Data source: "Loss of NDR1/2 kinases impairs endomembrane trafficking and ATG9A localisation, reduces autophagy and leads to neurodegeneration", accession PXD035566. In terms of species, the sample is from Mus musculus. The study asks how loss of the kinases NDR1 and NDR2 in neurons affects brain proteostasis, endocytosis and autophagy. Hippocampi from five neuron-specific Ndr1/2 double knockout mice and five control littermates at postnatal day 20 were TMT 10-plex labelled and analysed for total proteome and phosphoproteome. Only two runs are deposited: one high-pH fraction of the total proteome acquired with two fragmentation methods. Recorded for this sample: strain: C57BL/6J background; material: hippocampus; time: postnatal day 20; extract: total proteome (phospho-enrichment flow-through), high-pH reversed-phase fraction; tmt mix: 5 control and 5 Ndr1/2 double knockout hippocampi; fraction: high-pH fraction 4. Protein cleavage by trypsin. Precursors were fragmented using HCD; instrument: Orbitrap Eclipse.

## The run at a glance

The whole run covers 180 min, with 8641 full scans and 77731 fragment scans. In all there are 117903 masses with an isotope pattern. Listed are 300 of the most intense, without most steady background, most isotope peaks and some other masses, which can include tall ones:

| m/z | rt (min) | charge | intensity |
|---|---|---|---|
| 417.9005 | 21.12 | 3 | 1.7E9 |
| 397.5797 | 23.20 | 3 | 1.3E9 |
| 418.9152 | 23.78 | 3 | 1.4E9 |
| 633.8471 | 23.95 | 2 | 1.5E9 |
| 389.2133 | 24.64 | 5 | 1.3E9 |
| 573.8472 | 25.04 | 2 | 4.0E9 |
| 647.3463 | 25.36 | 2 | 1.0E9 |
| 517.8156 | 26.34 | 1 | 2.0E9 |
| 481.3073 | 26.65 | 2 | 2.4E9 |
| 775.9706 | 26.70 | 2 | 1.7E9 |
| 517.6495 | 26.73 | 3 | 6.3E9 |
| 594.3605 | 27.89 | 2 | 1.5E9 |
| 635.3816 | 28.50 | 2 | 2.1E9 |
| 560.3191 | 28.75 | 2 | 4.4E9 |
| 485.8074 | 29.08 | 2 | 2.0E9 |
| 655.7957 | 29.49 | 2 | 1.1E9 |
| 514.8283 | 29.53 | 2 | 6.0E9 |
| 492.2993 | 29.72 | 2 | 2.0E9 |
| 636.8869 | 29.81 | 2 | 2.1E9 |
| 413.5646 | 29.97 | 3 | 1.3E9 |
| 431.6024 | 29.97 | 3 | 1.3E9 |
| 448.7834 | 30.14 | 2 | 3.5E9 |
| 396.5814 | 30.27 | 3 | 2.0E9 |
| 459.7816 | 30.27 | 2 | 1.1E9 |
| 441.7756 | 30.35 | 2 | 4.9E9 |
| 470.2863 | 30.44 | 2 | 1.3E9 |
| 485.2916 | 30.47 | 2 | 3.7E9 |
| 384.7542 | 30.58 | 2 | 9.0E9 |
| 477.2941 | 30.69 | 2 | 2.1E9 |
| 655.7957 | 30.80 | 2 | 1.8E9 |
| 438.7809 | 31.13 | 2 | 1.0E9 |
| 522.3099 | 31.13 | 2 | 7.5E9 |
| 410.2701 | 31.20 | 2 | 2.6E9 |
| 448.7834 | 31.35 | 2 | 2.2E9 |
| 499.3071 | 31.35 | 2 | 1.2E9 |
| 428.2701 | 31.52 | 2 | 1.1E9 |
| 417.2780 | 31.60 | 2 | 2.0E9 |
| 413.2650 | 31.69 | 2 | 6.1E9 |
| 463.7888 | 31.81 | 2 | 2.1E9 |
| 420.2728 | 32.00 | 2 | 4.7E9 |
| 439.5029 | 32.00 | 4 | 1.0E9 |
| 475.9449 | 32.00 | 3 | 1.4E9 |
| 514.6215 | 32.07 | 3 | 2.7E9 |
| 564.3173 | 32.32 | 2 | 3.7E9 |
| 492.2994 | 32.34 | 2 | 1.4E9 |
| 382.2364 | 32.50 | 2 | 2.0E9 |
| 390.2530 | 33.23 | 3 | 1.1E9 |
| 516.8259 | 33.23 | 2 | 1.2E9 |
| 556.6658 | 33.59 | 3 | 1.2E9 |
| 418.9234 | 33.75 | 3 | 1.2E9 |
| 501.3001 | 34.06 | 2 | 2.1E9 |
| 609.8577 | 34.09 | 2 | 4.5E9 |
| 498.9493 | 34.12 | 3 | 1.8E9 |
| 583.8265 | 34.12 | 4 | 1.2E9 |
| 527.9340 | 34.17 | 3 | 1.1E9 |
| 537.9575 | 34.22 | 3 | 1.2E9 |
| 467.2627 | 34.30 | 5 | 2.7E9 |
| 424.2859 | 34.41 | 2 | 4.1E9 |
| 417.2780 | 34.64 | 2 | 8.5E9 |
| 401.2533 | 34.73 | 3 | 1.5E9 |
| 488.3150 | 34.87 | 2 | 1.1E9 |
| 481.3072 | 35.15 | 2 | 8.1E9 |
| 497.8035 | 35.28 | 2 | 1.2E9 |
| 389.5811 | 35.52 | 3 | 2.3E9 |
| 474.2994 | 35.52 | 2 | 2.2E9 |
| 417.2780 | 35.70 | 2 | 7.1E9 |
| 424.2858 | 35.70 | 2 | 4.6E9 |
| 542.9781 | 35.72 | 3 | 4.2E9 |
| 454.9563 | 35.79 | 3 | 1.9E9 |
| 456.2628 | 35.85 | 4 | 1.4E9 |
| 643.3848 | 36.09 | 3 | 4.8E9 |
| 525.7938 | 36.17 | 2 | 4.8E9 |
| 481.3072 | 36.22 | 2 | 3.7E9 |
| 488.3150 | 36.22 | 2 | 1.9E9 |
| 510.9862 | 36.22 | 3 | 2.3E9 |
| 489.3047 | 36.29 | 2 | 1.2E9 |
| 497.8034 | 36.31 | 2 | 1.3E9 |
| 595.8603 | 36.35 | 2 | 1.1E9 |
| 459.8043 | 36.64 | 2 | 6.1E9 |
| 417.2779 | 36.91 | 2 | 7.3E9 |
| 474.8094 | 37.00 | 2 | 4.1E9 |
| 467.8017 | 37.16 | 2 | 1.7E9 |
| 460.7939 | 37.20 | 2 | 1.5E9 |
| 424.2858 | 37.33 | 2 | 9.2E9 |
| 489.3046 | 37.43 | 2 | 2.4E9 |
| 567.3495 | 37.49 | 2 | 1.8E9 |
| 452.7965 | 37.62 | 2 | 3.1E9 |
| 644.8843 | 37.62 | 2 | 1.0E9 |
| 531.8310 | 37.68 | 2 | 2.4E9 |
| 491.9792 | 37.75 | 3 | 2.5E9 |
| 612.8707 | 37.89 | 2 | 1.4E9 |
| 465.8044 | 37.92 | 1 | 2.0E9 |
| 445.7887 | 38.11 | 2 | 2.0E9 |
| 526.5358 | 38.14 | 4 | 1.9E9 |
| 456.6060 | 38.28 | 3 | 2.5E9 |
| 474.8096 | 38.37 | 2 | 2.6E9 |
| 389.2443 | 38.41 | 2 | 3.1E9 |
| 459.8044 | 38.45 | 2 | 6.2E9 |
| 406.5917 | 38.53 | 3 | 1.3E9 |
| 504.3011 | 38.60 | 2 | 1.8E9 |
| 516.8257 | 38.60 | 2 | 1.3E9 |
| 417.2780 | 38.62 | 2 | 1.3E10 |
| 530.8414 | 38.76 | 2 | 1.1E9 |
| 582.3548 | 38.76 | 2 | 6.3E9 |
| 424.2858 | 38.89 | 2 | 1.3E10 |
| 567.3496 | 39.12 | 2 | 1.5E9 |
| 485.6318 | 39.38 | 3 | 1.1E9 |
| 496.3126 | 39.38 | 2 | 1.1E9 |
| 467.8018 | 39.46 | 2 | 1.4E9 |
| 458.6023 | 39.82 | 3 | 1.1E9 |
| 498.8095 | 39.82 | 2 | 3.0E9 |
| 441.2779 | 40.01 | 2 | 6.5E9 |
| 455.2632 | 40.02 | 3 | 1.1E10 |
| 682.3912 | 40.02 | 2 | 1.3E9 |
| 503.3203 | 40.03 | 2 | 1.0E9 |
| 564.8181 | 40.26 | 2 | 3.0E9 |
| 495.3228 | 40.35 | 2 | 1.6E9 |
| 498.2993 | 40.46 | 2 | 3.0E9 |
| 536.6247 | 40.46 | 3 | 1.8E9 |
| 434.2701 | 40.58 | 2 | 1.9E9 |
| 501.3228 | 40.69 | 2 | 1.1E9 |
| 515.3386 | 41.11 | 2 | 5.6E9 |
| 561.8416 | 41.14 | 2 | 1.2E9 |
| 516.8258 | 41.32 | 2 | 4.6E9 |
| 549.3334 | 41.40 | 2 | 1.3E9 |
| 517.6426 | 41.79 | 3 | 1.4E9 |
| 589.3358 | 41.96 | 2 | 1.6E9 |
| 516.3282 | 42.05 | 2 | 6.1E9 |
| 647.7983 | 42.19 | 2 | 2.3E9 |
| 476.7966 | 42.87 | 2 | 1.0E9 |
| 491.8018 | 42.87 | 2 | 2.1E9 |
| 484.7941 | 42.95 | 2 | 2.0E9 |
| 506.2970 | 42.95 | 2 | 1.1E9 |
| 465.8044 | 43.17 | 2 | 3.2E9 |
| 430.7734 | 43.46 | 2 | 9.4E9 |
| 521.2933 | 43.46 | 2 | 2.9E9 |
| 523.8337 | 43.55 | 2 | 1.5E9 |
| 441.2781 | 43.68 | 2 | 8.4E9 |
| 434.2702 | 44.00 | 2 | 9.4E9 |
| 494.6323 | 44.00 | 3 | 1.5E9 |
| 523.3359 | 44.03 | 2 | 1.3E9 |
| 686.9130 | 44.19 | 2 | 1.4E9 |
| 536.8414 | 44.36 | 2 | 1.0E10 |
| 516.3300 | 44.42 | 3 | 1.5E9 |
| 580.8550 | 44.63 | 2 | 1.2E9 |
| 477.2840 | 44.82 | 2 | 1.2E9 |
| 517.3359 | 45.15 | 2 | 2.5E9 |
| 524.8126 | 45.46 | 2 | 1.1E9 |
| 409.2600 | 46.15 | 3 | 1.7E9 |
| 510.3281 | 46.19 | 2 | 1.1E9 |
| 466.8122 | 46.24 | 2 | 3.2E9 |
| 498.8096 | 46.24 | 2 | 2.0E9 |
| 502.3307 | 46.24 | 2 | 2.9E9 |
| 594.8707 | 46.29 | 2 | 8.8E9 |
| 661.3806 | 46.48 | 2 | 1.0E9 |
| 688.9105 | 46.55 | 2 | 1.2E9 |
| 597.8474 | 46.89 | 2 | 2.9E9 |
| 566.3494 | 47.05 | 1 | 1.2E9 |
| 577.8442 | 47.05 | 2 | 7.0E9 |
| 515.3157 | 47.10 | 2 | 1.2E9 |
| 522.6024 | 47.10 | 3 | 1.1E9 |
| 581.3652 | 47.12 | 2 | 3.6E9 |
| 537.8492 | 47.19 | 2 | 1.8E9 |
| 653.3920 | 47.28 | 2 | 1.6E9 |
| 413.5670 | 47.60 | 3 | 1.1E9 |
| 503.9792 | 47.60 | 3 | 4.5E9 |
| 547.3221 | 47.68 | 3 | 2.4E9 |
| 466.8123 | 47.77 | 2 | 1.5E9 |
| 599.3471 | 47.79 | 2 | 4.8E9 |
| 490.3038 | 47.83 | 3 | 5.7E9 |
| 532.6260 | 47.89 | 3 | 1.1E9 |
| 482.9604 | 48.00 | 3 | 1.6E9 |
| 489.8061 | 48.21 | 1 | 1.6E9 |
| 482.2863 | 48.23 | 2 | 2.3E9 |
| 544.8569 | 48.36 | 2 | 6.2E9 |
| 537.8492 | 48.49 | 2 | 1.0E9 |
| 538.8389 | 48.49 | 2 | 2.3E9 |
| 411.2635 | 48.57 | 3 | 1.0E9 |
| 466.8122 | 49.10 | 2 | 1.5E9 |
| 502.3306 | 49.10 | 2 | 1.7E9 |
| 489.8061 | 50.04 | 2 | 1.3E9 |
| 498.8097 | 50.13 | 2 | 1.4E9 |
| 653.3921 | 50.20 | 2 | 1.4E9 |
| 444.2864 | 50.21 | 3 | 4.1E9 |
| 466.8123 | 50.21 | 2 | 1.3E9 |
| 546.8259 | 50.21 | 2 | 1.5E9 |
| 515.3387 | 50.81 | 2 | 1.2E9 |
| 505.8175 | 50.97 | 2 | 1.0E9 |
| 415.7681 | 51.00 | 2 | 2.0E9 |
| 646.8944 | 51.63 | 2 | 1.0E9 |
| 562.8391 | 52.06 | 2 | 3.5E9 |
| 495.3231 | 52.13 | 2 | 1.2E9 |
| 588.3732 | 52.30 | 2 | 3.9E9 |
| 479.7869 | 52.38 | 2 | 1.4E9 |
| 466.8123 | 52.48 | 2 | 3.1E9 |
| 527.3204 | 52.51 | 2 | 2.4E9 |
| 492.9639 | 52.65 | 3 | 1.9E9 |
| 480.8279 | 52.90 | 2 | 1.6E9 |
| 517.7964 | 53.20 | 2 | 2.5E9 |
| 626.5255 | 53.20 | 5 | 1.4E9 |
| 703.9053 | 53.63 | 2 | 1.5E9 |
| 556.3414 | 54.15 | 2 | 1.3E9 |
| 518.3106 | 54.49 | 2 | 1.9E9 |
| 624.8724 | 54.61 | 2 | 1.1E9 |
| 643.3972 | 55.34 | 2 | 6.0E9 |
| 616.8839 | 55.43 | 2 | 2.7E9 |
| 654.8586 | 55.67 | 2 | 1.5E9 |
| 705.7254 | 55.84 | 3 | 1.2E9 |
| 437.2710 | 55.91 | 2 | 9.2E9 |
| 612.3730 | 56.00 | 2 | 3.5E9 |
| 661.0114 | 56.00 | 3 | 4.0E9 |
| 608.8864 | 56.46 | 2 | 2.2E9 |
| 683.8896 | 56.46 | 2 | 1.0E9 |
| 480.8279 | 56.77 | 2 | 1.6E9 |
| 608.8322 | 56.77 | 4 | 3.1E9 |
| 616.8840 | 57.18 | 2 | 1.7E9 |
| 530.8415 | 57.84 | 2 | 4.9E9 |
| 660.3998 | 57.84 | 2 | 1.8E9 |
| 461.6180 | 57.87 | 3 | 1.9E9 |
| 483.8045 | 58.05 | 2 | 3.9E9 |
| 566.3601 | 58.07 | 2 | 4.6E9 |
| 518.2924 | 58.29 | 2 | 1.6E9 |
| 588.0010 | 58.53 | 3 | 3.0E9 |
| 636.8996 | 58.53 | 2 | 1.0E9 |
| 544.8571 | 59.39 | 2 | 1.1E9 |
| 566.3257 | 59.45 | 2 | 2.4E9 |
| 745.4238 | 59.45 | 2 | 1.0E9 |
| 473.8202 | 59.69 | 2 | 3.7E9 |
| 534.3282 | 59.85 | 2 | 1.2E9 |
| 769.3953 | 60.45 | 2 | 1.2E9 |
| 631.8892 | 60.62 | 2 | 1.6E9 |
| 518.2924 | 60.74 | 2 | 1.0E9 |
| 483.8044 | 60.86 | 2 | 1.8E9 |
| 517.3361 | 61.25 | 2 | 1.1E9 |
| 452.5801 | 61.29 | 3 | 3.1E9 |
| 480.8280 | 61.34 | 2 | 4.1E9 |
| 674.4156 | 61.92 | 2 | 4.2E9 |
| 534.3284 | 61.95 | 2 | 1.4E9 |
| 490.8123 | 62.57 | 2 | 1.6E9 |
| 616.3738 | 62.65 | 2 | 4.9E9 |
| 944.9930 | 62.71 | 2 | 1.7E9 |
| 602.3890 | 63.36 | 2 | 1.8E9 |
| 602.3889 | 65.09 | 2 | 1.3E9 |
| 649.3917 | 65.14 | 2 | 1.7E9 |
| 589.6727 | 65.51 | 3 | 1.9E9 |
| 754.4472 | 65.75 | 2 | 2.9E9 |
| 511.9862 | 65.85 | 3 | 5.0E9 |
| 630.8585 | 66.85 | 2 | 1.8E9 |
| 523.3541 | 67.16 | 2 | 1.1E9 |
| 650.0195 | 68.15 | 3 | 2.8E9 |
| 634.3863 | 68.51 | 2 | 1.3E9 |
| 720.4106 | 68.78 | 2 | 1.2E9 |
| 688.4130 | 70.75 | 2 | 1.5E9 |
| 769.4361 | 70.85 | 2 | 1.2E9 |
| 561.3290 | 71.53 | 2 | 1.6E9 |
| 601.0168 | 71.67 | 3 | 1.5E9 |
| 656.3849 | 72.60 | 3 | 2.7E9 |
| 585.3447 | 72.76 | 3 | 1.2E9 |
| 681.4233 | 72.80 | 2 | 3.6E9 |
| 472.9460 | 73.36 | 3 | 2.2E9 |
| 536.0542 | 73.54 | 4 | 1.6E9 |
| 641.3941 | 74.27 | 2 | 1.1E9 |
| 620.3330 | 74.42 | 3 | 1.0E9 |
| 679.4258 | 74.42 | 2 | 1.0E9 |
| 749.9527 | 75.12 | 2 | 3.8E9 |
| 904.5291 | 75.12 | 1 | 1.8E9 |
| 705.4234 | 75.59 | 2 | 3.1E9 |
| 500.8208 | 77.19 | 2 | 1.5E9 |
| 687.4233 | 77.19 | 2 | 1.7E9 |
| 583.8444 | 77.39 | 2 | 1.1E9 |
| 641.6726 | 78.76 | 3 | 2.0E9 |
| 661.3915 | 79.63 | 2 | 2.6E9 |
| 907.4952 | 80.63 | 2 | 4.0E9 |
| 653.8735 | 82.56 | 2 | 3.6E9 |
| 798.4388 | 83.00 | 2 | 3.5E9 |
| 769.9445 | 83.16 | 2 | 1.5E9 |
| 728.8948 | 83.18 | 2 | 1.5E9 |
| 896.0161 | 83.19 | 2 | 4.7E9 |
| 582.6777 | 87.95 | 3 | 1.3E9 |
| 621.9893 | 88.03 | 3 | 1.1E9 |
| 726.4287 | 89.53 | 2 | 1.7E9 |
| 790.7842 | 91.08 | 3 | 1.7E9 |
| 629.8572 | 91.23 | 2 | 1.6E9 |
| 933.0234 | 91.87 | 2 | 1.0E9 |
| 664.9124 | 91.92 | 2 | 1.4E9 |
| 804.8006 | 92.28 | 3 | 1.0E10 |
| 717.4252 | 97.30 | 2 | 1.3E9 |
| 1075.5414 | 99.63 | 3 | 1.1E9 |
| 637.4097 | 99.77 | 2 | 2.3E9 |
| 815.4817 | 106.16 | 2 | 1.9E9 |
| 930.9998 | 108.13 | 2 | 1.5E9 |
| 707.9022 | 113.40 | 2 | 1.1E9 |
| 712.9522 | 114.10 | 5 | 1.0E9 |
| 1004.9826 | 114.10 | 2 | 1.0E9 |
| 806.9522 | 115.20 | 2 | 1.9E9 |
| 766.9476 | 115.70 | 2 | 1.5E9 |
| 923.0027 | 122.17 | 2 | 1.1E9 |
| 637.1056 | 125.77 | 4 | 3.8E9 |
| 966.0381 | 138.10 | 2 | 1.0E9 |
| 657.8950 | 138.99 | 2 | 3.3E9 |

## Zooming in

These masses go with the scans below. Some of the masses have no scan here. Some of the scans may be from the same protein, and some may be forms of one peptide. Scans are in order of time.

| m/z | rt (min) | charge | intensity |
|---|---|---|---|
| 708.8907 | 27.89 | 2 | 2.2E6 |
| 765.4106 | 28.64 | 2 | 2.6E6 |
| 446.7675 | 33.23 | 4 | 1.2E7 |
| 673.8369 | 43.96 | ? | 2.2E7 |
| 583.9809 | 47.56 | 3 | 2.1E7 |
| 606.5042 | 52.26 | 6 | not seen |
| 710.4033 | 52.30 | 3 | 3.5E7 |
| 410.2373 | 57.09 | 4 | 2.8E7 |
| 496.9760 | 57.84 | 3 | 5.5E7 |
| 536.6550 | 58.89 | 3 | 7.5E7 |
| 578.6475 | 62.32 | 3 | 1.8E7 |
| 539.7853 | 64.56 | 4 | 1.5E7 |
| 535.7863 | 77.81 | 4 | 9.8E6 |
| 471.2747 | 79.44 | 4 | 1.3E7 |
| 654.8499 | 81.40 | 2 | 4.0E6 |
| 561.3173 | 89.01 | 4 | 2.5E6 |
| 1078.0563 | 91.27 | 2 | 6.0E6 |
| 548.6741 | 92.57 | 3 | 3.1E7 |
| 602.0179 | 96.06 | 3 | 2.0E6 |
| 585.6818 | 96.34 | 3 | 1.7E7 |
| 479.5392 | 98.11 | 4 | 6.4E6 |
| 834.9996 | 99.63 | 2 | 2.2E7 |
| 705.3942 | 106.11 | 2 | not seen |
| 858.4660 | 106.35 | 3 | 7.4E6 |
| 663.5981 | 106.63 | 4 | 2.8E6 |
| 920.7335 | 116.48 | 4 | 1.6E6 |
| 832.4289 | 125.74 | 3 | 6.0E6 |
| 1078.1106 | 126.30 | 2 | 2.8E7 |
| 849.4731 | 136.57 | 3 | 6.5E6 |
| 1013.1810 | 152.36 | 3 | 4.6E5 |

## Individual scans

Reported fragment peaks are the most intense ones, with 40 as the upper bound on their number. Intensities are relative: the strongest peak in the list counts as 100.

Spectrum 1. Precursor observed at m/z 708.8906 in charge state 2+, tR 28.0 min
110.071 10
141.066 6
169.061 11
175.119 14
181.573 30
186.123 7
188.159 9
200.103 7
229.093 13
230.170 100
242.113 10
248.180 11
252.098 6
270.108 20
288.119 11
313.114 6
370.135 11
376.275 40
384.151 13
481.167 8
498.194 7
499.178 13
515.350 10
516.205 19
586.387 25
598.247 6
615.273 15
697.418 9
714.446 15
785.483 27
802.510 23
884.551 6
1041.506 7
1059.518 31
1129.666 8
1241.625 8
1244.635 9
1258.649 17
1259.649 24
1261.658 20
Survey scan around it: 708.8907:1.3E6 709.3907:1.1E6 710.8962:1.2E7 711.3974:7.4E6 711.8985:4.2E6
Assignment: (+42.01)-SGTNNVAQARK(+229.16) (0.90)
Interpreted peaks:
230.170 intact tag
376.275 y1+
785.483 y5-NH3+
586.387 y3-NH3+
802.510 y5+
270.108 b3-H2O+
516.205 b5+
615.273 b6+
714.446 y4-NH3+
384.151 b4-H2O+
229.093 int. NN
499.178 b5-NH3+
288.119 b3+
169.061 b2-H2O+
515.350 y2-NH3+
1129.666 y8+
498.194 b5-H2O+
200.103 int. AQ
1041.506 b10+
598.247 b6-NH3+
884.551 y6-NH3+

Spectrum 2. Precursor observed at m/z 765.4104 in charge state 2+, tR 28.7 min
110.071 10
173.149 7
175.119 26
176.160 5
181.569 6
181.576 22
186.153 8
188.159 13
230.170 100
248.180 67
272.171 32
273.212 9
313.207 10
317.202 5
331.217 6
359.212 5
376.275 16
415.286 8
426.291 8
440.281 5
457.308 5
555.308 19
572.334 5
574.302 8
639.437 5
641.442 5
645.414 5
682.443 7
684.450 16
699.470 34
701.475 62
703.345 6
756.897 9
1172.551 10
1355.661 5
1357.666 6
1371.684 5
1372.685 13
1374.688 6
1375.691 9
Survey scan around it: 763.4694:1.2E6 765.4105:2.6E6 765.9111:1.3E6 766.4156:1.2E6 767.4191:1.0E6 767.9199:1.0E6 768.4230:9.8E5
Assignment: (+229.16)-ARDYC(+57.02)TSAK(+229.16) (0.90)
Interpreted peaks:
230.170 intact tag
555.308 b3-NH3+
376.275 y1+
273.212 a1+
756.897 precursor-NH3++
440.281 b2-NH3+
572.334 b3+
457.308 b2+

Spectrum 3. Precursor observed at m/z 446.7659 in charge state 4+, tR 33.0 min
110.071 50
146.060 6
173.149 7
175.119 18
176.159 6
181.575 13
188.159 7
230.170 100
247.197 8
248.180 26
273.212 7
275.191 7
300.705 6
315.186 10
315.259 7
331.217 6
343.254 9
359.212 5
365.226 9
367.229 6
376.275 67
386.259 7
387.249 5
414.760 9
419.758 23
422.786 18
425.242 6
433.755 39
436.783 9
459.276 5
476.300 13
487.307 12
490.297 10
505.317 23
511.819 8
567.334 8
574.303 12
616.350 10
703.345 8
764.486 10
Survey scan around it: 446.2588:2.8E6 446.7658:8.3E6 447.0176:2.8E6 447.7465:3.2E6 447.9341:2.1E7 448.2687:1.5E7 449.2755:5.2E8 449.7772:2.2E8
Assignment: (+229.16)-LHRTELATQEK(+229.16) (0.99)
Interpreted peaks:
230.170 intact tag
376.275 y1+
110.071 Imm-H
433.755 b5++
505.317 y2+
487.307 y2-H2O+
616.350 y3-NH3+
490.297 b6++
343.254 b1+
567.334 b8-H2O++
315.259 a1+
425.242 b5-NH3++

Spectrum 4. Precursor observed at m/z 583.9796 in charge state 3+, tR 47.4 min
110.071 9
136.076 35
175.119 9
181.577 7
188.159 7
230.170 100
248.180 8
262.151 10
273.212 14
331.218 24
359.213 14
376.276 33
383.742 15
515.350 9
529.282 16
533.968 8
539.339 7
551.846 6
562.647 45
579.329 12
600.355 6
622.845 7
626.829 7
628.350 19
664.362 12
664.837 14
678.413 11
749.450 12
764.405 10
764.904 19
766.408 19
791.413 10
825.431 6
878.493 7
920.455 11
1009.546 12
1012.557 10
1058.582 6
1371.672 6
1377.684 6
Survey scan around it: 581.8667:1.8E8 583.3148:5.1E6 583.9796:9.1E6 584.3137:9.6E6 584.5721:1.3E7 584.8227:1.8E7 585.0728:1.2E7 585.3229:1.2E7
Assignment: (+229.16)-EM(+15.99)SVYEAYRK(+229.16) (0.99)
Interpreted peaks:
230.170 intact tag
562.647 precursor-CH4SO+++
136.076 Imm-Y
376.276 y1+
331.218 a1+
628.350 b4-CH4SO+
529.282 b3-CH4SO+
383.742 y4++
359.213 b1+
749.450 y4-NH3+
579.329 y7++
678.413 y3-NH3+
920.455 b6-CH4SO+
791.413 b5-CH4SO+
515.350 y2-NH3+
878.493 y5-NH3+
622.845 y8++
1058.582 y6+

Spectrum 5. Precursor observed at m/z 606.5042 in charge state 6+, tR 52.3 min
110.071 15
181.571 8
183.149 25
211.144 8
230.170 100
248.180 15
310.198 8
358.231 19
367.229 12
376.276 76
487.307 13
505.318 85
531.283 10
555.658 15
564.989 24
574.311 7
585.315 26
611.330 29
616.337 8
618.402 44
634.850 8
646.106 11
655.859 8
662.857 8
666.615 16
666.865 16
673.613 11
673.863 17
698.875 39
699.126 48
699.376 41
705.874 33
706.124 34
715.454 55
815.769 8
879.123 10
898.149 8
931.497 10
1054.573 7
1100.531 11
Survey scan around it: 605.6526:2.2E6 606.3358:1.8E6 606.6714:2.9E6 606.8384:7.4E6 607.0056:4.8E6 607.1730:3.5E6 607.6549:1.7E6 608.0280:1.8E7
Assignment: (+229.16)-HIRLENNDNK(+229.16)PVTNSRDTQEVPLEK(+229.16) (0.90)
Interpreted peaks:
230.170 intact tag
505.318 y2+
376.276 y1+
715.454 y4+
618.402 y3+
611.330 b8++
183.149 int. PL-CO
564.989 b10+++
358.231 y4++
110.071 Imm-H
487.307 y2-H2O+
367.229 b1+
211.144 int. PL
310.198 b3-NH3++

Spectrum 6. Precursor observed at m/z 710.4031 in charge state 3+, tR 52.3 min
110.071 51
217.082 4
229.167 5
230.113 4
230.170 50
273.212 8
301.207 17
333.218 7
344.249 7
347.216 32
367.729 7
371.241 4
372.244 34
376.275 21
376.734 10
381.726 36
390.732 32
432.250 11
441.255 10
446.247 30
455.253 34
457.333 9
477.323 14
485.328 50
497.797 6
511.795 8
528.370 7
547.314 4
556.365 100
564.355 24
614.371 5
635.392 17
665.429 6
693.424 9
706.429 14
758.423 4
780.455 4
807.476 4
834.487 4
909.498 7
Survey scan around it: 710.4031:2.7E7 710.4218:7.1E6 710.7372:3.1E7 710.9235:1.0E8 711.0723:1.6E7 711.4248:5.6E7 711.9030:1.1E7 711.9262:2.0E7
Assignment: (+229.16)-AALAHSEIATTQAASTK(+229.16) (0.99)
Interpreted peaks:
556.365 b4+
110.071 Imm-H
485.328 b3+
230.170 intact tag
381.726 b6-H2O++
372.244 b2+
455.253 b7++
347.216 b5++
390.732 b6++
446.247 b7-H2O++
564.355 y3+
376.275 y1+
635.392 y4+
301.207 b1+
706.429 y5+
477.323 y2+
693.424 b5+
457.333 a3+
273.212 a1+
511.795 b8++
909.498 b7+
344.249 a2+
528.370 a4+
665.429 a5+
230.113 int. TQ
217.082 int. SE
547.314 b9++
834.487 y6+
780.455 b6+

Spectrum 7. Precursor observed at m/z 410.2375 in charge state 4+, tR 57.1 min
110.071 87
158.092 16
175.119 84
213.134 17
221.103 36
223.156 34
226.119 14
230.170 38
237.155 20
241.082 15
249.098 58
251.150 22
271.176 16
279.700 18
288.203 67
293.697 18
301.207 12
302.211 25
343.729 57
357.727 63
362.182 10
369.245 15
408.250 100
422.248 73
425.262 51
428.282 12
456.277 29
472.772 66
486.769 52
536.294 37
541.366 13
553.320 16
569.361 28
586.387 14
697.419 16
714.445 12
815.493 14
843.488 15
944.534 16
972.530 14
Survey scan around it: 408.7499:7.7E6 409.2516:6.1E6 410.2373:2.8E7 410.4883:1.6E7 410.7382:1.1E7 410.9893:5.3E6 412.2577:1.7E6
Assignment: (+229.16)-RSIQEELQHLR (0.99)
Interpreted peaks:
110.071 Imm-H
175.119 y1+
422.248 b5++
288.203 y2+
357.727 b4++
486.769 b6++
425.262 y3+
230.170 intact tag
536.294 y4-NH3+
223.156 int. HL-CO
456.277 b2-NH3+
569.361 b3-NH3+
251.150 int. HL
237.155 b2++
293.697 b3++
213.134 y3++
553.320 y4+
271.176 y2-NH3+
944.534 a6+
697.419 b4-NH3+
158.092 y1-NH3+
843.488 b5+
972.530 b6+
815.493 a5+
586.387 b3+
714.445 b4+

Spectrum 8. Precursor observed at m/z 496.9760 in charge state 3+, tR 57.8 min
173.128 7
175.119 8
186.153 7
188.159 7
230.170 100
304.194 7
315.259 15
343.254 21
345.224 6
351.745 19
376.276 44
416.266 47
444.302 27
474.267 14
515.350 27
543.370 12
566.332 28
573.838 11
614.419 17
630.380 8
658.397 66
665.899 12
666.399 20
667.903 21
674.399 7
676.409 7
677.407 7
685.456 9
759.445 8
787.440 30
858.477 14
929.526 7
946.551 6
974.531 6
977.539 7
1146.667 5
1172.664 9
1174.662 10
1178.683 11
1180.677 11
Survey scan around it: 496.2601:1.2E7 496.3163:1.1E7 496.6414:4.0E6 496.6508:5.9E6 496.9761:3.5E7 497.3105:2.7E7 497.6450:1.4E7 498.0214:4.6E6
Assignment: (+229.16)-LTVDEAVRK(+229.16) (0.99)
Interpreted peaks:
230.170 intact tag
658.397 b4+
416.266 y5++
376.276 y1+
787.440 b5+
515.350 y2-NH3+
444.302 b2+
343.254 b1+
351.745 y4++
614.419 y3-NH3+
315.259 a1+
858.477 b6+
543.370 b3+
573.838 y8++
685.456 y4-NH3+
759.445 a5+
929.526 y6-NH3+
946.551 y6+
1146.667 y8+

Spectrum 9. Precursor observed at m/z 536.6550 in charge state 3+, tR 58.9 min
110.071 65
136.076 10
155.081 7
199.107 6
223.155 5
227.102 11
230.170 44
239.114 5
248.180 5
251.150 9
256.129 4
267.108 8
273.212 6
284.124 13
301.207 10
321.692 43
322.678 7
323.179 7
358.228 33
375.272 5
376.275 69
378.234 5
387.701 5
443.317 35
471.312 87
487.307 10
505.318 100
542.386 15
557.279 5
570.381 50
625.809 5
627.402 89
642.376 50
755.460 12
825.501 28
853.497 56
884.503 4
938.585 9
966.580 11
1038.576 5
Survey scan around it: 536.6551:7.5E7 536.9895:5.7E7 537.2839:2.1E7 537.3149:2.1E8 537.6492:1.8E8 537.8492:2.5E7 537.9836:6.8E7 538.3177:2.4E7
Assignment: (+229.16)-AGLVGPELHEK(+229.16) (0.99)
Interpreted peaks:
505.318 y2+
627.402 b5+
471.312 b3+
376.275 y1+
110.071 Imm-H
853.497 b7+
570.381 b4+
642.376 y3+
230.170 intact tag
321.692 y3++
443.317 a3+
358.228 b2+
825.501 a7+
542.386 a4+
284.124 int. GPE
755.460 y4+
227.102 int. PE
966.580 b8+
487.307 y2-H2O+
301.207 b1+
938.585 a8+
251.150 int. LH
267.108 int. HE
155.081 int. GP
199.107 int. PE-CO
273.212 a1+
1038.576 y7+
239.114 int. HE-CO
378.234 y4++
223.155 int. LH-CO
884.503 y5+

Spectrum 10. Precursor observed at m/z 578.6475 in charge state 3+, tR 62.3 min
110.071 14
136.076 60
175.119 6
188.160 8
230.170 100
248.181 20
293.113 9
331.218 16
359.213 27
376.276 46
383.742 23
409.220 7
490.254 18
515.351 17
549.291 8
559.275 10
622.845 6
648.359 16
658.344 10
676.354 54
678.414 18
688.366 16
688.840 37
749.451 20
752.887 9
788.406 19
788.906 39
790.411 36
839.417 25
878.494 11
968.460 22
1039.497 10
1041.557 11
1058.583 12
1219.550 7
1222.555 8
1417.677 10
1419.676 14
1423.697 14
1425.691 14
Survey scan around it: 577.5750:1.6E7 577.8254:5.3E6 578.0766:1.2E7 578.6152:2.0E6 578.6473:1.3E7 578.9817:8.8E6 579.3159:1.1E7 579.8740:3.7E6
Compared with scan 4, the neutral mass is about 16.00 Da lighter. Shared peaks include scan 4's b1+, y1+, y4++, y6+ and y8++.
Assignment: (+229.16)-EMSVYEAYRK(+229.16) (0.99)
Interpreted peaks:
230.170 intact tag
136.076 Imm-Y
676.354 b4+
376.276 y1+
359.213 b1+
839.417 b5+
383.742 y4++
968.460 b6+
749.451 y4-NH3+
678.414 y3-NH3+
490.254 b2+
515.351 y2-NH3+
331.218 a1+
648.359 a4+
688.366 y9++
1058.583 y6+
878.494 y5-NH3+
1041.557 y6-NH3+
559.275 b3-H2O+
658.344 b4-H2O+
1039.497 b7+
293.113 int. YE
549.291 a3+
622.845 y8++

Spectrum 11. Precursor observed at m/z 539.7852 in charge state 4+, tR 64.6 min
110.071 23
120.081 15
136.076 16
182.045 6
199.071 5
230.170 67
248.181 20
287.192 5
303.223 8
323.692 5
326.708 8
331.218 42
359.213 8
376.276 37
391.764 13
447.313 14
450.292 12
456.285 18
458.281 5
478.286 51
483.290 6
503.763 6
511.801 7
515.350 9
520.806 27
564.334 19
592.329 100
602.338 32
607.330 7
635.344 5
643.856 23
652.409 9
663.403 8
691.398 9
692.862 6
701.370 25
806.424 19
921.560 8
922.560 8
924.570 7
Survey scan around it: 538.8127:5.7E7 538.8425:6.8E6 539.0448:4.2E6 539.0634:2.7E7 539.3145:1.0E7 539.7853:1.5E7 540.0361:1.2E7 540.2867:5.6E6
Assignment: (+229.16)-TFNVDM(+15.99)YEEIHRK(+229.16) (0.99)
Interpreted peaks:
592.329 b3+
230.170 intact tag
478.286 b2+
331.218 b1+
376.276 y1+
602.338 y7++
520.806 y6++
110.071 Imm-H
806.424 b5+
564.334 a3+
456.285 y5++
136.076 Imm-Y
120.081 Imm-F
391.764 y4++
450.292 a2+
652.409 y3-NH3+
691.398 b4+
515.350 y2-NH3+
303.223 a1+
326.708 y3-NH3++
663.403 a4+
511.801 y6-H2O++

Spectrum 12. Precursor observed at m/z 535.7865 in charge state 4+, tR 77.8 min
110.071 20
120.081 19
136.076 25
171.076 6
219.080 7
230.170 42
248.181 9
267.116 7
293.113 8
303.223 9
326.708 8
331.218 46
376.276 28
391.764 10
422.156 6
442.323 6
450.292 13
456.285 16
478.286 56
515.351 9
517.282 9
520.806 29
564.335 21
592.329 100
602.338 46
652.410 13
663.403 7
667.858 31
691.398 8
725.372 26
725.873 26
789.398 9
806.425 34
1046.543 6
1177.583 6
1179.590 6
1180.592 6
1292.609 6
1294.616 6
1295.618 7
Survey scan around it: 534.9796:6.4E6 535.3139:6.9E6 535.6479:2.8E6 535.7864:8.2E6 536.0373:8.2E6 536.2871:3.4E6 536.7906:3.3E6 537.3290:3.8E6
Relative to scan 11, the neutral mass is about 15.99 Da lighter. The peaks in common include that scan's b3+, b4+, b5+, y1+, y4++, y5++, y6++ and y7++.
Assignment: (+229.16)-TFNVDMYEEIHRK(+229.16) (0.99)
Interpreted peaks:
592.329 b3+
478.286 b2+
602.338 y7++
331.218 b1+
230.170 intact tag
806.425 b5+
667.858 y8++
520.806 y6++
376.276 y1+
725.873 y9++ isotope
725.372 y9++
136.076 Imm-Y
564.335 a3+
110.071 Imm-H
120.081 Imm-F
456.285 y5++
652.410 y3-NH3+
450.292 a2+
391.764 y4++
303.223 a1+
789.398 b5-NH3+
515.351 y2-NH3+
691.398 b4+
293.113 int. YE
326.708 y3-NH3++
663.403 a4+
422.156 int. YEE

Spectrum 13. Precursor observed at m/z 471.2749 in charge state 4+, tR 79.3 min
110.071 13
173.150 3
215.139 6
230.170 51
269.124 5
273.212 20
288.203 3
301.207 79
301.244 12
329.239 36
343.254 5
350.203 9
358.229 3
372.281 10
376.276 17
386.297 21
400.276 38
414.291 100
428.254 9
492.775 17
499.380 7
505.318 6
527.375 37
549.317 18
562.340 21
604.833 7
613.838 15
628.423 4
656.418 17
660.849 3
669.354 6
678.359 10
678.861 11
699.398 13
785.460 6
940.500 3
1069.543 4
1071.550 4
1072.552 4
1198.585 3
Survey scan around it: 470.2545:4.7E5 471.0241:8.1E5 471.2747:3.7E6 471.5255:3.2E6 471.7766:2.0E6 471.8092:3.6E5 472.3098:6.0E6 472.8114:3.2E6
Assignment: (+229.16)-ALLEEIERHGEK(+229.16) (0.99)
Interpreted peaks:
414.291 b2+
301.207 b1+
230.170 intact tag
527.375 b3+
386.297 a2+
562.340 y3+
273.212 a1+
549.317 y7++
376.276 y1+
492.775 y6++
656.418 b4+
613.838 y8++
699.398 y4+
110.071 Imm-H
678.861 y9++ isotope
678.359 y9++
350.203 y4++
428.254 y5++
499.380 a3+
604.833 y8-H2O++
505.318 y2+
669.354 y9-H2O++
785.460 b5+
628.423 a4+

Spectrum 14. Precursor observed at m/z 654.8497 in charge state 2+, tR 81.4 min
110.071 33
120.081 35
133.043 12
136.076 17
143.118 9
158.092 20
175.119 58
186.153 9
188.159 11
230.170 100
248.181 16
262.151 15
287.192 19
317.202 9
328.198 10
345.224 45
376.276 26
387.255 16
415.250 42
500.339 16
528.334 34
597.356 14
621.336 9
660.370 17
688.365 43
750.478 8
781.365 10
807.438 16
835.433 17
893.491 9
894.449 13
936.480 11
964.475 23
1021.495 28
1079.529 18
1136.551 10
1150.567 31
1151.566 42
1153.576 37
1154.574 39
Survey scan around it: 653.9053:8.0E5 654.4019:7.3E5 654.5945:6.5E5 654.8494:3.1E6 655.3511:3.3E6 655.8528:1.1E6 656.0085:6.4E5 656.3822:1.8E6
Assignment: (+229.16)-GQLC(+57.02)FEGLR (0.99)
Interpreted peaks:
230.170 intact tag
175.119 y1+
345.224 y3+
688.365 b4+
415.250 b2+
120.081 Imm-F
528.334 b3+
1021.495 b7+
964.475 b6+
158.092 y1-NH3+
287.192 b1+
835.433 b5+
660.370 a4+
500.339 a3+
387.255 a2+
807.438 a5+
894.449 y7+
133.043 Imm-C(cam)
936.480 a6+
328.198 y3-NH3+
781.365 y6+
621.336 y5+

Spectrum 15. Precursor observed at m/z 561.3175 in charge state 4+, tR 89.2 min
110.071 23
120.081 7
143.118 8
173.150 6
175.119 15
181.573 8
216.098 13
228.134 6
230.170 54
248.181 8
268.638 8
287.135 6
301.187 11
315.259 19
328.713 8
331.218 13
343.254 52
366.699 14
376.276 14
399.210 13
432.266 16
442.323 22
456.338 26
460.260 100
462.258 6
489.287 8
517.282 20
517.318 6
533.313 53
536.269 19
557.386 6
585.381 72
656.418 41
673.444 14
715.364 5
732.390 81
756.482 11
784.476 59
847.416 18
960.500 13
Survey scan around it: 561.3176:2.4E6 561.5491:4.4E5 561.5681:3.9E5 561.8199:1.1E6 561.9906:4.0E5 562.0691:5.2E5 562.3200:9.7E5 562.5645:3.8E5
Assignment: (+229.16)-LLEAQVATGGIIDPVHSHR (0.85); or (+229.16)-LLEAQIATGGVIDPVHSHR (0.10)
Another sequence also explains some of the peaks.
Interpreted peaks under the best match:
732.390 y6+
585.381 b3+
784.476 b5+
230.170 intact tag
343.254 b1+
656.418 b4+
456.338 b2+
110.071 Imm-H
315.259 a1+
536.269 y4+
847.416 y7+
175.119 y1+
366.699 y6++
399.210 y3+
216.098 int. TGG
960.500 y8+
756.482 a5+
268.638 y4++
228.134 int. QV
557.386 a3+
287.135 int. ATGG
715.364 y6-NH3+

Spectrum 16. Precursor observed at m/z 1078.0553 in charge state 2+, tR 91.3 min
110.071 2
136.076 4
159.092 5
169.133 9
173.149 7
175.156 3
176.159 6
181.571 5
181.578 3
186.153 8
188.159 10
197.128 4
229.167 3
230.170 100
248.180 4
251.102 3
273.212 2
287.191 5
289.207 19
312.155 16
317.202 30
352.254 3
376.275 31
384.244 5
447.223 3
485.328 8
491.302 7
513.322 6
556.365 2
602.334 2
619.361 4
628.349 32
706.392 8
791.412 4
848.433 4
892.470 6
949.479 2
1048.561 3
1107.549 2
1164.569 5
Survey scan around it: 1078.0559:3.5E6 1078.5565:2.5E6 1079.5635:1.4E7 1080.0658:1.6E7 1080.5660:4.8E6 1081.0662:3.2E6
Assignment: (+229.16)-SPVDYGTSAGVWSQDK(+229.16) (0.99)
Interpreted peaks:
230.170 intact tag
628.349 b4+
376.275 y1+
317.202 b1+
289.207 a1+
312.155 int. PVD
169.133 int. PV-CO
706.392 y4+
485.328 a3+
491.302 y2+
892.470 y5+
513.322 b3+
159.092 Imm-W
1164.569 b10+
791.412 b5+
136.076 Imm-Y
619.361 y3+
197.128 int. PV
848.433 b6+
1048.561 y7+
602.334 y3-NH3+
949.479 b7+
1107.549 b9+

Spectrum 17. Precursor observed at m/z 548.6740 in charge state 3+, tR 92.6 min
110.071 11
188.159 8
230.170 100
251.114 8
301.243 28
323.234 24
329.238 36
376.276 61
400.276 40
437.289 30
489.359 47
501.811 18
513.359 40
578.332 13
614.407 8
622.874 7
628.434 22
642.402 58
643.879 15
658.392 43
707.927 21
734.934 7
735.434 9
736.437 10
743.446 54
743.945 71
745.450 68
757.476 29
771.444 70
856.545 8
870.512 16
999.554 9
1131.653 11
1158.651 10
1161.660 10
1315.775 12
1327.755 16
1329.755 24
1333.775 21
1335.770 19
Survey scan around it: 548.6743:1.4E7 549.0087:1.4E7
Assignment: (+229.16)-VALEEVERLK(+229.16) (0.99)
Interpreted peaks:
230.170 intact tag
771.444 b5+
376.276 y1+
642.402 b4+
743.446 a5+
489.359 y2+
658.392 y9++
513.359 b3+
400.276 b2+
329.238 b1+
437.289 y5++
757.476 y4-NH3+
301.243 a1+
323.234 y3++
628.434 y3-NH3+
501.811 y6++
870.512 b6+
578.332 b8++
1315.775 y9+
1131.653 y7+
999.554 b7+
856.545 y5-NH3+
614.407 a4+
622.874 y8++

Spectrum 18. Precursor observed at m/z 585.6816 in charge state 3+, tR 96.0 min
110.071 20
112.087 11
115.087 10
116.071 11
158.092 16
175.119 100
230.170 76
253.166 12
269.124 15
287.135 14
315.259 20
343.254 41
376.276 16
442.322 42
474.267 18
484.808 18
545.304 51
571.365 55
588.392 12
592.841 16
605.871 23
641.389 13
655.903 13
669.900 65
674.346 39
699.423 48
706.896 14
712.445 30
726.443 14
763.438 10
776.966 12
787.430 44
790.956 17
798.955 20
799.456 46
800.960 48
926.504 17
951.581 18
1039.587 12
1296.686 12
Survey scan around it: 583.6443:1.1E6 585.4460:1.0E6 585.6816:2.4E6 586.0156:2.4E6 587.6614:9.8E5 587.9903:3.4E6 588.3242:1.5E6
Assignment: (+229.16)-LVEQLRIEAGIER (0.99)
Interpreted peaks:
175.119 y1+
230.170 intact tag
669.900 b10++
571.365 b3+
545.304 y5+
699.423 b4+
787.430 y7+
442.322 b2+
343.254 b1+
674.346 y6+
605.871 b8++
315.259 a1+
474.267 y4+
951.581 b6-NH3+
484.808 b6++
790.956 b12++
926.504 y8-NH3+
158.092 y1-NH3+
592.841 y10++
706.896 y12++
726.443 b11++
287.135 y2-NH3+
641.389 b9++
1039.587 y9-NH3+
1296.686 y11-NH3+
112.087 Imm-R-NH3

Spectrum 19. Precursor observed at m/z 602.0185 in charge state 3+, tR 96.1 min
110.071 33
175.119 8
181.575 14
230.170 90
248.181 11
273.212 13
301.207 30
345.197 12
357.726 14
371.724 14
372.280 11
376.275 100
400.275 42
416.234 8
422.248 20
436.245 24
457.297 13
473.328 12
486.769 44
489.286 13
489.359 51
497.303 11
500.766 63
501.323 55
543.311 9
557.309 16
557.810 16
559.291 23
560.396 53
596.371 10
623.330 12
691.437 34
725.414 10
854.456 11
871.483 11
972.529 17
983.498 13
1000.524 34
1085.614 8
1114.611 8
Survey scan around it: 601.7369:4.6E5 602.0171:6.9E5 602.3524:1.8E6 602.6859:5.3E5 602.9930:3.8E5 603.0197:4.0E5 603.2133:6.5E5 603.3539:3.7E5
Assignment: (+229.16)-RQVEEEIMALK(+229.16) (0.99)
Interpreted peaks:
376.275 y1+
230.170 intact tag
500.766 b6++
560.396 y3+
489.359 y2+
1000.524 b6+
691.437 y4+
436.245 b5++
972.529 a6+
557.810 b7++ isotope
557.309 b7++
371.724 b4++
983.498 b6-NH3+
871.483 b5+
497.303 b2-NH3+
854.456 b5-NH3+
725.414 b4-NH3+
596.371 b3-NH3+

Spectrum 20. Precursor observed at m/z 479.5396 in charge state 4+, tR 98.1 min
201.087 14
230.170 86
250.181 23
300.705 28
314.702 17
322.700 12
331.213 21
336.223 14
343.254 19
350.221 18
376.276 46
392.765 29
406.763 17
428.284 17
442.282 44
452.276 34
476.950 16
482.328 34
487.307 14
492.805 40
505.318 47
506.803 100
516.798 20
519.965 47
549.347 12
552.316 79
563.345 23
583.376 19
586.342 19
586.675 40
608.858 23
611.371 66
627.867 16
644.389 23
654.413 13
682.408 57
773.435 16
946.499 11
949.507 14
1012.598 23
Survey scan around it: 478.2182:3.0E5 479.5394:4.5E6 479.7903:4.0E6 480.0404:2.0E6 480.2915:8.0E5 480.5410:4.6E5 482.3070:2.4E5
Assignment: (+229.16)-LREAIAELEREK(+229.16) (0.99)
Interpreted peaks:
506.803 b7++
230.170 intact tag
552.316 y7++
611.371 b3-NH3+
682.408 b4-NH3+
505.318 y2+
376.276 y1+
442.282 b6++
452.276 y5++
482.328 b2-NH3+
1012.598 b7+
250.181 b2++
608.858 y8++
563.345 b8++
331.213 y3++
516.798 y6++
343.254 b1+
350.221 b4++
314.702 b3++
406.763 b5++
627.867 b9++
773.435 y4-NH3+
201.087 int. EA
487.307 y2-H2O+
322.700 y3-NH3++

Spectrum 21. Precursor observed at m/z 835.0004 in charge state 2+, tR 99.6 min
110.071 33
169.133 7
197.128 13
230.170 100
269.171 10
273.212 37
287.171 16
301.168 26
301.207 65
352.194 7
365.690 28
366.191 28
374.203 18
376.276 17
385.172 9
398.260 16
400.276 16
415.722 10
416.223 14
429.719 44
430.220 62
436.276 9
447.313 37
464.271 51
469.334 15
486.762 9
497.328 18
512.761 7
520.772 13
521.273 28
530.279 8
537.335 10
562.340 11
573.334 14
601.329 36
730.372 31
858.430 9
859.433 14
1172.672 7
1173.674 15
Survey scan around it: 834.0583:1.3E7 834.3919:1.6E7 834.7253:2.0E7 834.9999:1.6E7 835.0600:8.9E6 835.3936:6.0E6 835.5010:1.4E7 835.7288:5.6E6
Assignment: (+229.16)-APVPASELLDAK(+229.16) (0.99)
Interpreted peaks:
230.170 intact tag
301.207 b1+
273.212 a1+
447.313 y2+
497.328 b3+
376.276 y1+
398.260 b2+
469.334 a3+
562.340 y3+
385.172 int. PASE
1172.672 y9+

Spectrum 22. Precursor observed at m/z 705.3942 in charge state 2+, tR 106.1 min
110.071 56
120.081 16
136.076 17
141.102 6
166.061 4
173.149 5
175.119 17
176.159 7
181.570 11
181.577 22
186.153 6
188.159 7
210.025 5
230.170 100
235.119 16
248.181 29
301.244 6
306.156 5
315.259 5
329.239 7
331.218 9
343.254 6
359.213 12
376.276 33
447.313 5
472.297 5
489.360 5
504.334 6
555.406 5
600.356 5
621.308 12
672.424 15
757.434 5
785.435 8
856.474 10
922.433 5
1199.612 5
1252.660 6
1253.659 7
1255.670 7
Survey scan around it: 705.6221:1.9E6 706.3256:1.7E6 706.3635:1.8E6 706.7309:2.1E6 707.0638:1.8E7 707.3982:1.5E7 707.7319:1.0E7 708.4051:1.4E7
Assignment: (+229.16)-EFDWNLK(+229.16) (0.95)
Interpreted peaks:
230.170 intact tag
376.276 y1+
120.081 Imm-F
621.308 b3+
359.213 b1+
331.218 a1+
489.360 y2+

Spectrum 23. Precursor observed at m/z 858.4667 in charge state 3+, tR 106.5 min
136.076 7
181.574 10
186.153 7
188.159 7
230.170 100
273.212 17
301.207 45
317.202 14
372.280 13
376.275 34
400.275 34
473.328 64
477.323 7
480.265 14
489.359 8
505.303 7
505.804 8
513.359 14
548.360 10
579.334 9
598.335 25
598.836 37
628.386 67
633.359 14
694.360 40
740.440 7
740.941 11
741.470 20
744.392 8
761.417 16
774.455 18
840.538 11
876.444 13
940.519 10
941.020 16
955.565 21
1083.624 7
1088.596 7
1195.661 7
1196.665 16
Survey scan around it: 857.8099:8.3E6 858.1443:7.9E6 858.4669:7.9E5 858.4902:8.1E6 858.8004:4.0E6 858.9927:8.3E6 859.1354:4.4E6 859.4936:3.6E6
Assignment: (+229.16)-SYVDPSTDERLSYTQLLK(+229.16) (0.90)
Interpreted peaks:
230.170 intact tag
694.360 b4+
376.275 y1+
941.020 y14++ isotope
480.265 b2+
317.202 b1+
740.941 y10++ isotope
940.519 y14++
579.334 b3+
489.359 y2+
136.076 Imm-Y
740.440 y10++
Likely also present: (+229.16)-AVLDLVDQC(+57.02)PK(+229.16) [z=2] - b2+ 400.275, y2+ 473.328, b3+ 513.359, b4+ 628.386, y3+ 633.359, b5+ 741.470, y4+ 761.417, b6+ 840.538, y5+ 876.444, b7+ 955.565, b8+ 1083.624, y7+ 1088.596

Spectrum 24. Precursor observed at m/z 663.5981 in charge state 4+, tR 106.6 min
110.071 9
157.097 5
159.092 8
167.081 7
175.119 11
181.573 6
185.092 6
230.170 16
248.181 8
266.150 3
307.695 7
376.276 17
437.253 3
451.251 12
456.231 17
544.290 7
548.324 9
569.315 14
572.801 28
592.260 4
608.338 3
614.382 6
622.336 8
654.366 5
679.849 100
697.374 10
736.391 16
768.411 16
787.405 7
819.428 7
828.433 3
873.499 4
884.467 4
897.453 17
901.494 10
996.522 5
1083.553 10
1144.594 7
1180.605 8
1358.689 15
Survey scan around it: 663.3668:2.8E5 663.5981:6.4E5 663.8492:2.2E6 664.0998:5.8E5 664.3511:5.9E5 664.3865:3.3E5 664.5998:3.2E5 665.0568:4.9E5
Assignment: (+229.16)-RIDSAEWGVDLPSVEAQLGSHR (0.99)
Interpreted peaks:
679.849 b10++
572.801 b8++
456.231 y4+
897.453 y8+
736.391 b11++
230.170 intact tag
768.411 y7+
1358.689 b10+
569.315 y5+
451.251 b6++
175.119 y1+
1083.553 y10+
901.494 b6+
697.374 y6+
110.071 Imm-H
622.336 b9++
1180.605 y11+
159.092 Imm-W
819.428 b13-H2O++
544.290 b7++
1144.594 b8+
307.695 b3++
167.081 int. PS-H2O
185.092 int. PS
614.382 b3+
996.522 y9+
157.097 int. GV
884.467 b6-NH3+
873.499 a6+
828.433 b13++

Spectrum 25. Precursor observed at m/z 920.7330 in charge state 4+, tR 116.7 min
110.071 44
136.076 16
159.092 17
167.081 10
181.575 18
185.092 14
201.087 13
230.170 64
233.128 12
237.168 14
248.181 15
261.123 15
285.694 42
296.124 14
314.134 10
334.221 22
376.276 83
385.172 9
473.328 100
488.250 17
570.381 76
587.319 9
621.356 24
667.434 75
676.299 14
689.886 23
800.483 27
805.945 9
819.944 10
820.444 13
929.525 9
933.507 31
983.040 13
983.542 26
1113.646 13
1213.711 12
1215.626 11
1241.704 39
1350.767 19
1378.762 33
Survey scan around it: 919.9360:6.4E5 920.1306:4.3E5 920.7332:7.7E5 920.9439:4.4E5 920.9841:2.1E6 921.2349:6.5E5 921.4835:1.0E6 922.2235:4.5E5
Assignment: (+229.16)-RISVDEALQHPYINVWYDPSEAEAPPPK(+229.16) (0.90)
Interpreted peaks:
473.328 y2+
376.276 y1+
570.381 y3+
667.434 y4+
230.170 intact tag
110.071 Imm-H
285.694 y3++
1241.704 b9+
1378.762 b10+
933.507 b14++
800.483 b5+
983.542 b7-NH3+
621.356 b9++
689.886 b10++
334.221 y4++
1350.767 a10+
488.250 int. PYIN
159.092 Imm-W
136.076 Imm-Y
261.123 int. PY
296.124 int. PSE-H2O
237.168 y2++
185.092 int. PS
983.040 b15++
820.444 b12++ isotope
1113.646 b8+
201.087 int. EA
1213.711 a9+
233.128 int. PY-CO
314.134 int. PSE
167.081 int. PS-H2O
819.944 b12++
929.525 b6+
587.319 int. PYINV
385.172 int. PSEA

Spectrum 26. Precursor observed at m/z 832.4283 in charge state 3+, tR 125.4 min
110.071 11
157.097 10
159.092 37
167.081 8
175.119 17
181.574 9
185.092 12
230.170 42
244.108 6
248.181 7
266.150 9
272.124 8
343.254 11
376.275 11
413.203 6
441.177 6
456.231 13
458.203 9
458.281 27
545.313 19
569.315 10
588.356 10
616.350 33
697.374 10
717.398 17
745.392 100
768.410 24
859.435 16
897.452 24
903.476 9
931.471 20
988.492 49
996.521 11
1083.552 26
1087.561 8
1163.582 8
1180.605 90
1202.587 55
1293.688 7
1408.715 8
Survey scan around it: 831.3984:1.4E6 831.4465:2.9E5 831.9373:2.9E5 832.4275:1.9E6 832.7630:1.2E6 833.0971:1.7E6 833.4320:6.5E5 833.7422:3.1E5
Compared with scan 24, this peptide measures about 156.10 Da lighter. The peaks in common include that scan's y4+, y5+, y6+, y7+, y8+, y9+, y10+ and y11+. Moved by the same mass: scan 24's b3+ to 458.281 (b2+ here), b6+ to 745.392 (b5+ here), b8+ to 988.492 (b7+ here), b10+ to 1202.587 (b9+ here).
Assignment: (+229.16)-IDSAEWGVDLPSVEAQLGSHR (0.99)
Interpreted peaks:
745.392 b5+
1180.605 y11+
1202.587 b9+
988.492 b7+
230.170 intact tag
159.092 Imm-W
616.350 b4+
458.281 b2+
1083.552 y10+
897.452 y8+
768.410 y7+
931.471 b6+
545.313 b3+
175.119 y1+
717.398 a5+
456.231 y4+
185.092 int. PS
110.071 Imm-H
996.521 y9+
343.254 b1+
569.315 y5+
588.356 a4+
157.097 int. GV
697.374 y6+
903.476 a6+
458.203 int. WGVD
1163.582 y11-NH3+
1408.715 y13+
167.081 int. PS-H2O
272.124 int. GVD
1087.561 b8+
1293.688 y12+
244.108 int. WG
413.203 int. DLPS

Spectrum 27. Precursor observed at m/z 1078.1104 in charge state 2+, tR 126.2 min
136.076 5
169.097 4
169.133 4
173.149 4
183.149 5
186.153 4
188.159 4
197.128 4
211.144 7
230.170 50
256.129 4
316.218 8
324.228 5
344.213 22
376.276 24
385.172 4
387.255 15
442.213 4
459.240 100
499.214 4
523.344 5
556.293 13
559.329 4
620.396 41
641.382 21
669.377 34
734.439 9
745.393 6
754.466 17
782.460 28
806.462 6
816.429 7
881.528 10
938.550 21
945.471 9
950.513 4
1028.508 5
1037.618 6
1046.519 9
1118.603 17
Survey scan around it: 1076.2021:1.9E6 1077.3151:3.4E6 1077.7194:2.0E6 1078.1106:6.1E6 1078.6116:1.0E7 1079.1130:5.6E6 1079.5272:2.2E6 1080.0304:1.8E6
Assignment: (+229.16)-NDPLLVGVPASENPFK(+229.16) (0.99)
Interpreted peaks:
459.240 b2+
230.170 intact tag
620.396 y3+
669.377 b4+
782.460 b5+
376.276 y1+
344.213 b1+
641.382 a4+
938.550 b7+
754.466 a5+
1118.603 y8+
556.293 b3+
881.528 b6+
734.439 y4+
316.218 a1+
211.144 int. PL
1037.618 b8+
523.344 y2+
324.228 int. PLL
183.149 int. PL-CO
169.133 int. VP-CO
499.214 int. PASEN
442.213 b2-NH3+
950.513 y6+
385.172 int. PASE
169.097 int. PA
197.128 int. VP
256.129 int. PAS

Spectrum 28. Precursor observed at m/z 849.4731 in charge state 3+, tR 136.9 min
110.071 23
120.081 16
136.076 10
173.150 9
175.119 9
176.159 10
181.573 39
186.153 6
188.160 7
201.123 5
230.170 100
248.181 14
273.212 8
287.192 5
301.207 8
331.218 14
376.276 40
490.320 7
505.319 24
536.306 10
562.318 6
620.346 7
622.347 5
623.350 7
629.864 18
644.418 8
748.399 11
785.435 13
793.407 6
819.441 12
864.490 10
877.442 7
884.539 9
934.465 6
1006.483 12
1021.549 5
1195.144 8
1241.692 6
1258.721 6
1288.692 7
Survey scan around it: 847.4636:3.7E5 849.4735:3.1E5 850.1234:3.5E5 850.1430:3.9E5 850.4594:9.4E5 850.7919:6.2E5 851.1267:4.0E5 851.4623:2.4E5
Assignment: (+229.16)-TITVTRLEDLLQDAQDEK(+229.16) (0.99)
Interpreted peaks:
230.170 intact tag
376.276 y1+
505.319 y2+
629.864 b9++
331.218 b1+
819.441 y5+
748.399 y4+
864.490 b13++
884.539 b6-NH3+
644.418 b4+
620.346 y3+
1288.692 y9+
934.465 y6+
1258.721 b9+
1241.692 b9-NH3+
1021.549 b16++

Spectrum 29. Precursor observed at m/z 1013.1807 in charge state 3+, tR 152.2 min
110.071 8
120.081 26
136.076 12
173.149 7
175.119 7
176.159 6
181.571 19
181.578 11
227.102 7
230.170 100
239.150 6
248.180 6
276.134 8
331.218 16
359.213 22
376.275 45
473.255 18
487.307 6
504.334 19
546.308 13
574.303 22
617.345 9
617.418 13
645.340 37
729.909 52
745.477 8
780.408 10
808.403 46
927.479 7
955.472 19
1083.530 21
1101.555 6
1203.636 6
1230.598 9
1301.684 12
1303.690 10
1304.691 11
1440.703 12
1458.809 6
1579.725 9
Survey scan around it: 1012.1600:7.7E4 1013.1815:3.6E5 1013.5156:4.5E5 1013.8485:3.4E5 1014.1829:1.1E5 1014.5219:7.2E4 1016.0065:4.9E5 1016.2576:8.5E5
Assignment: (+229.16)-ENTAYFQFFSDVREAEEQLQK(+229.16) (0.99)
Interpreted peaks:
230.170 intact tag
729.909 y10++
808.403 b5+
376.275 y1+
645.340 b4+
120.081 Imm-F
359.213 b1+
574.303 b3+
1083.530 b7+
504.334 y2+
955.472 b6+
473.255 b2+
331.218 a1+
546.308 a3+
617.418 y3+
136.076 Imm-Y
780.408 a5+
617.345 a4+
1230.598 b8+
1579.725 b11+
276.134 int. FQ
745.477 y4+
927.479 a6+
1203.636 y8+
1458.809 y10+
487.307 y2-NH3+

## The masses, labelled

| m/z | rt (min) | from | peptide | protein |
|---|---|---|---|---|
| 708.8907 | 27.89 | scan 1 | (+42.01)-SGTNNVAQARK(+229.16) | Gng7 |
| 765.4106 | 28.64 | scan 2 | (+229.16)-ARDYC(+57.02)TSAK(+229.16) | Gps1 |
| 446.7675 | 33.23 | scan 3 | (+229.16)-LHRTELATQEK(+229.16) | Plec |
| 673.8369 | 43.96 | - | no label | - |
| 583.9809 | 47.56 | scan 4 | (+229.16)-EM(+15.99)SVYEAYRK(+229.16) | Plec |
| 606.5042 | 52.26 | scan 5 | (+229.16)-HIRLENNDNK(+229.16)PVTNSRDTQEVPLEK(+229.16) | Ythdf1 (or a close relative) |
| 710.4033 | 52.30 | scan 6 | (+229.16)-AALAHSEIATTQAASTK(+229.16) | Plec |
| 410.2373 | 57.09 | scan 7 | (+229.16)-RSIQEELQHLR | Plec |
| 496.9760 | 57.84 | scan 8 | (+229.16)-LTVDEAVRK(+229.16) | Plec |
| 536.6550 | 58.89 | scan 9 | (+229.16)-AGLVGPELHEK(+229.16) | Plec |
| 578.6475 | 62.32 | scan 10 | (+229.16)-EMSVYEAYRK(+229.16) | Plec |
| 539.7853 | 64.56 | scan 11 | (+229.16)-TFNVDM(+15.99)YEEIHRK(+229.16) | Gps1 |
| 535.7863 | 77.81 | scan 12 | (+229.16)-TFNVDMYEEIHRK(+229.16) | Gps1 |
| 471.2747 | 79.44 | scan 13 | (+229.16)-ALLEEIERHGEK(+229.16) | Plec |
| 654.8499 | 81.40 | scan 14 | (+229.16)-GQLC(+57.02)FEGLR | Plec |
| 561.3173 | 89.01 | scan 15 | (+229.16)-LLEAQVATGGIIDPVHSHR | Plec |
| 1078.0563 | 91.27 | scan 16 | (+229.16)-SPVDYGTSAGVWSQDK(+229.16) | Ythdf1 |
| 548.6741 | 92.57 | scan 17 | (+229.16)-VALEEVERLK(+229.16) | Plec |
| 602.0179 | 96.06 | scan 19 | (+229.16)-RQVEEEIMALK(+229.16) | Plec |
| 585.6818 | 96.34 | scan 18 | (+229.16)-LVEQLRIEAGIER | Gng7 |
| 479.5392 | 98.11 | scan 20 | (+229.16)-LREAIAELEREK(+229.16) | Plec |
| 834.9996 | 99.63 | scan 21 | (+229.16)-APVPASELLDAK(+229.16) | Plec |
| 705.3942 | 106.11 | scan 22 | (+229.16)-EFDWNLK(+229.16) | Ythdf1 |
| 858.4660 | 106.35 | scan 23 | (+229.16)-SYVDPSTDERLSYTQLLK(+229.16) | Plec |
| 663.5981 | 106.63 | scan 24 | (+229.16)-RIDSAEWGVDLPSVEAQLGSHR | Plec |
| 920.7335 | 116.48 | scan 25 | (+229.16)-RISVDEALQHPYINVWYDPSEAEAPPPK(+229.16) | Mapk8 |
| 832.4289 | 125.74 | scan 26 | (+229.16)-IDSAEWGVDLPSVEAQLGSHR | Plec |
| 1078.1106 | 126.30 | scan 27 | (+229.16)-NDPLLVGVPASENPFK(+229.16) | Gng7 |
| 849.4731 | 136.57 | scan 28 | (+229.16)-TITVTRLEDLLQDAQDEK(+229.16) | Plec |
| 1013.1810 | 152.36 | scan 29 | (+229.16)-ENTAYFQFFSDVREAEEQLQK(+229.16) | Plec |

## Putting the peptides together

- Scans 1, 18 and 27: 3 peptides of Guanine nucleotide-binding protein G(I)/G(S)/G(O) subunit gamma-7 (Gng7, Q61016). These scans cover residues 2-25 and 45-60 of its 68 residues.
- Scans 2, 11 and 12: 2 peptides of COP9 signalosome complex subunit 1 (Gps1, Q99LD4). These scans cover residues 69-81 and 168-176 of its 471 residues.
- Scans 3, 4, 6, 7, 8, 9, 10, 13, 14, 15, 17, 19, 20, 21, 23, 24, 26, 28 and 29: 18 peptides of Plectin (Plec, Q9QXS1). These scans cover residues 683-704, 865-885, 899-916, 1398-1409, 1561-1571, 2066-2076, 2151-2160, 2562-2572, 2593-2604, 2752-2768, 3114-3122, 3228-3238, 3454-3465, 3608-3626, 3886-3894, 3989-4006 and 4295-4304 of its 4691 residues.
- Scans 5, 16 and 22: 3 peptides of YTH domain-containing family protein 1 (Ythdf1, P59326). These scans cover residues 381-387, 454-469 and 491-515 of its 559 residues. 1 of the peptides could also come from a close relative.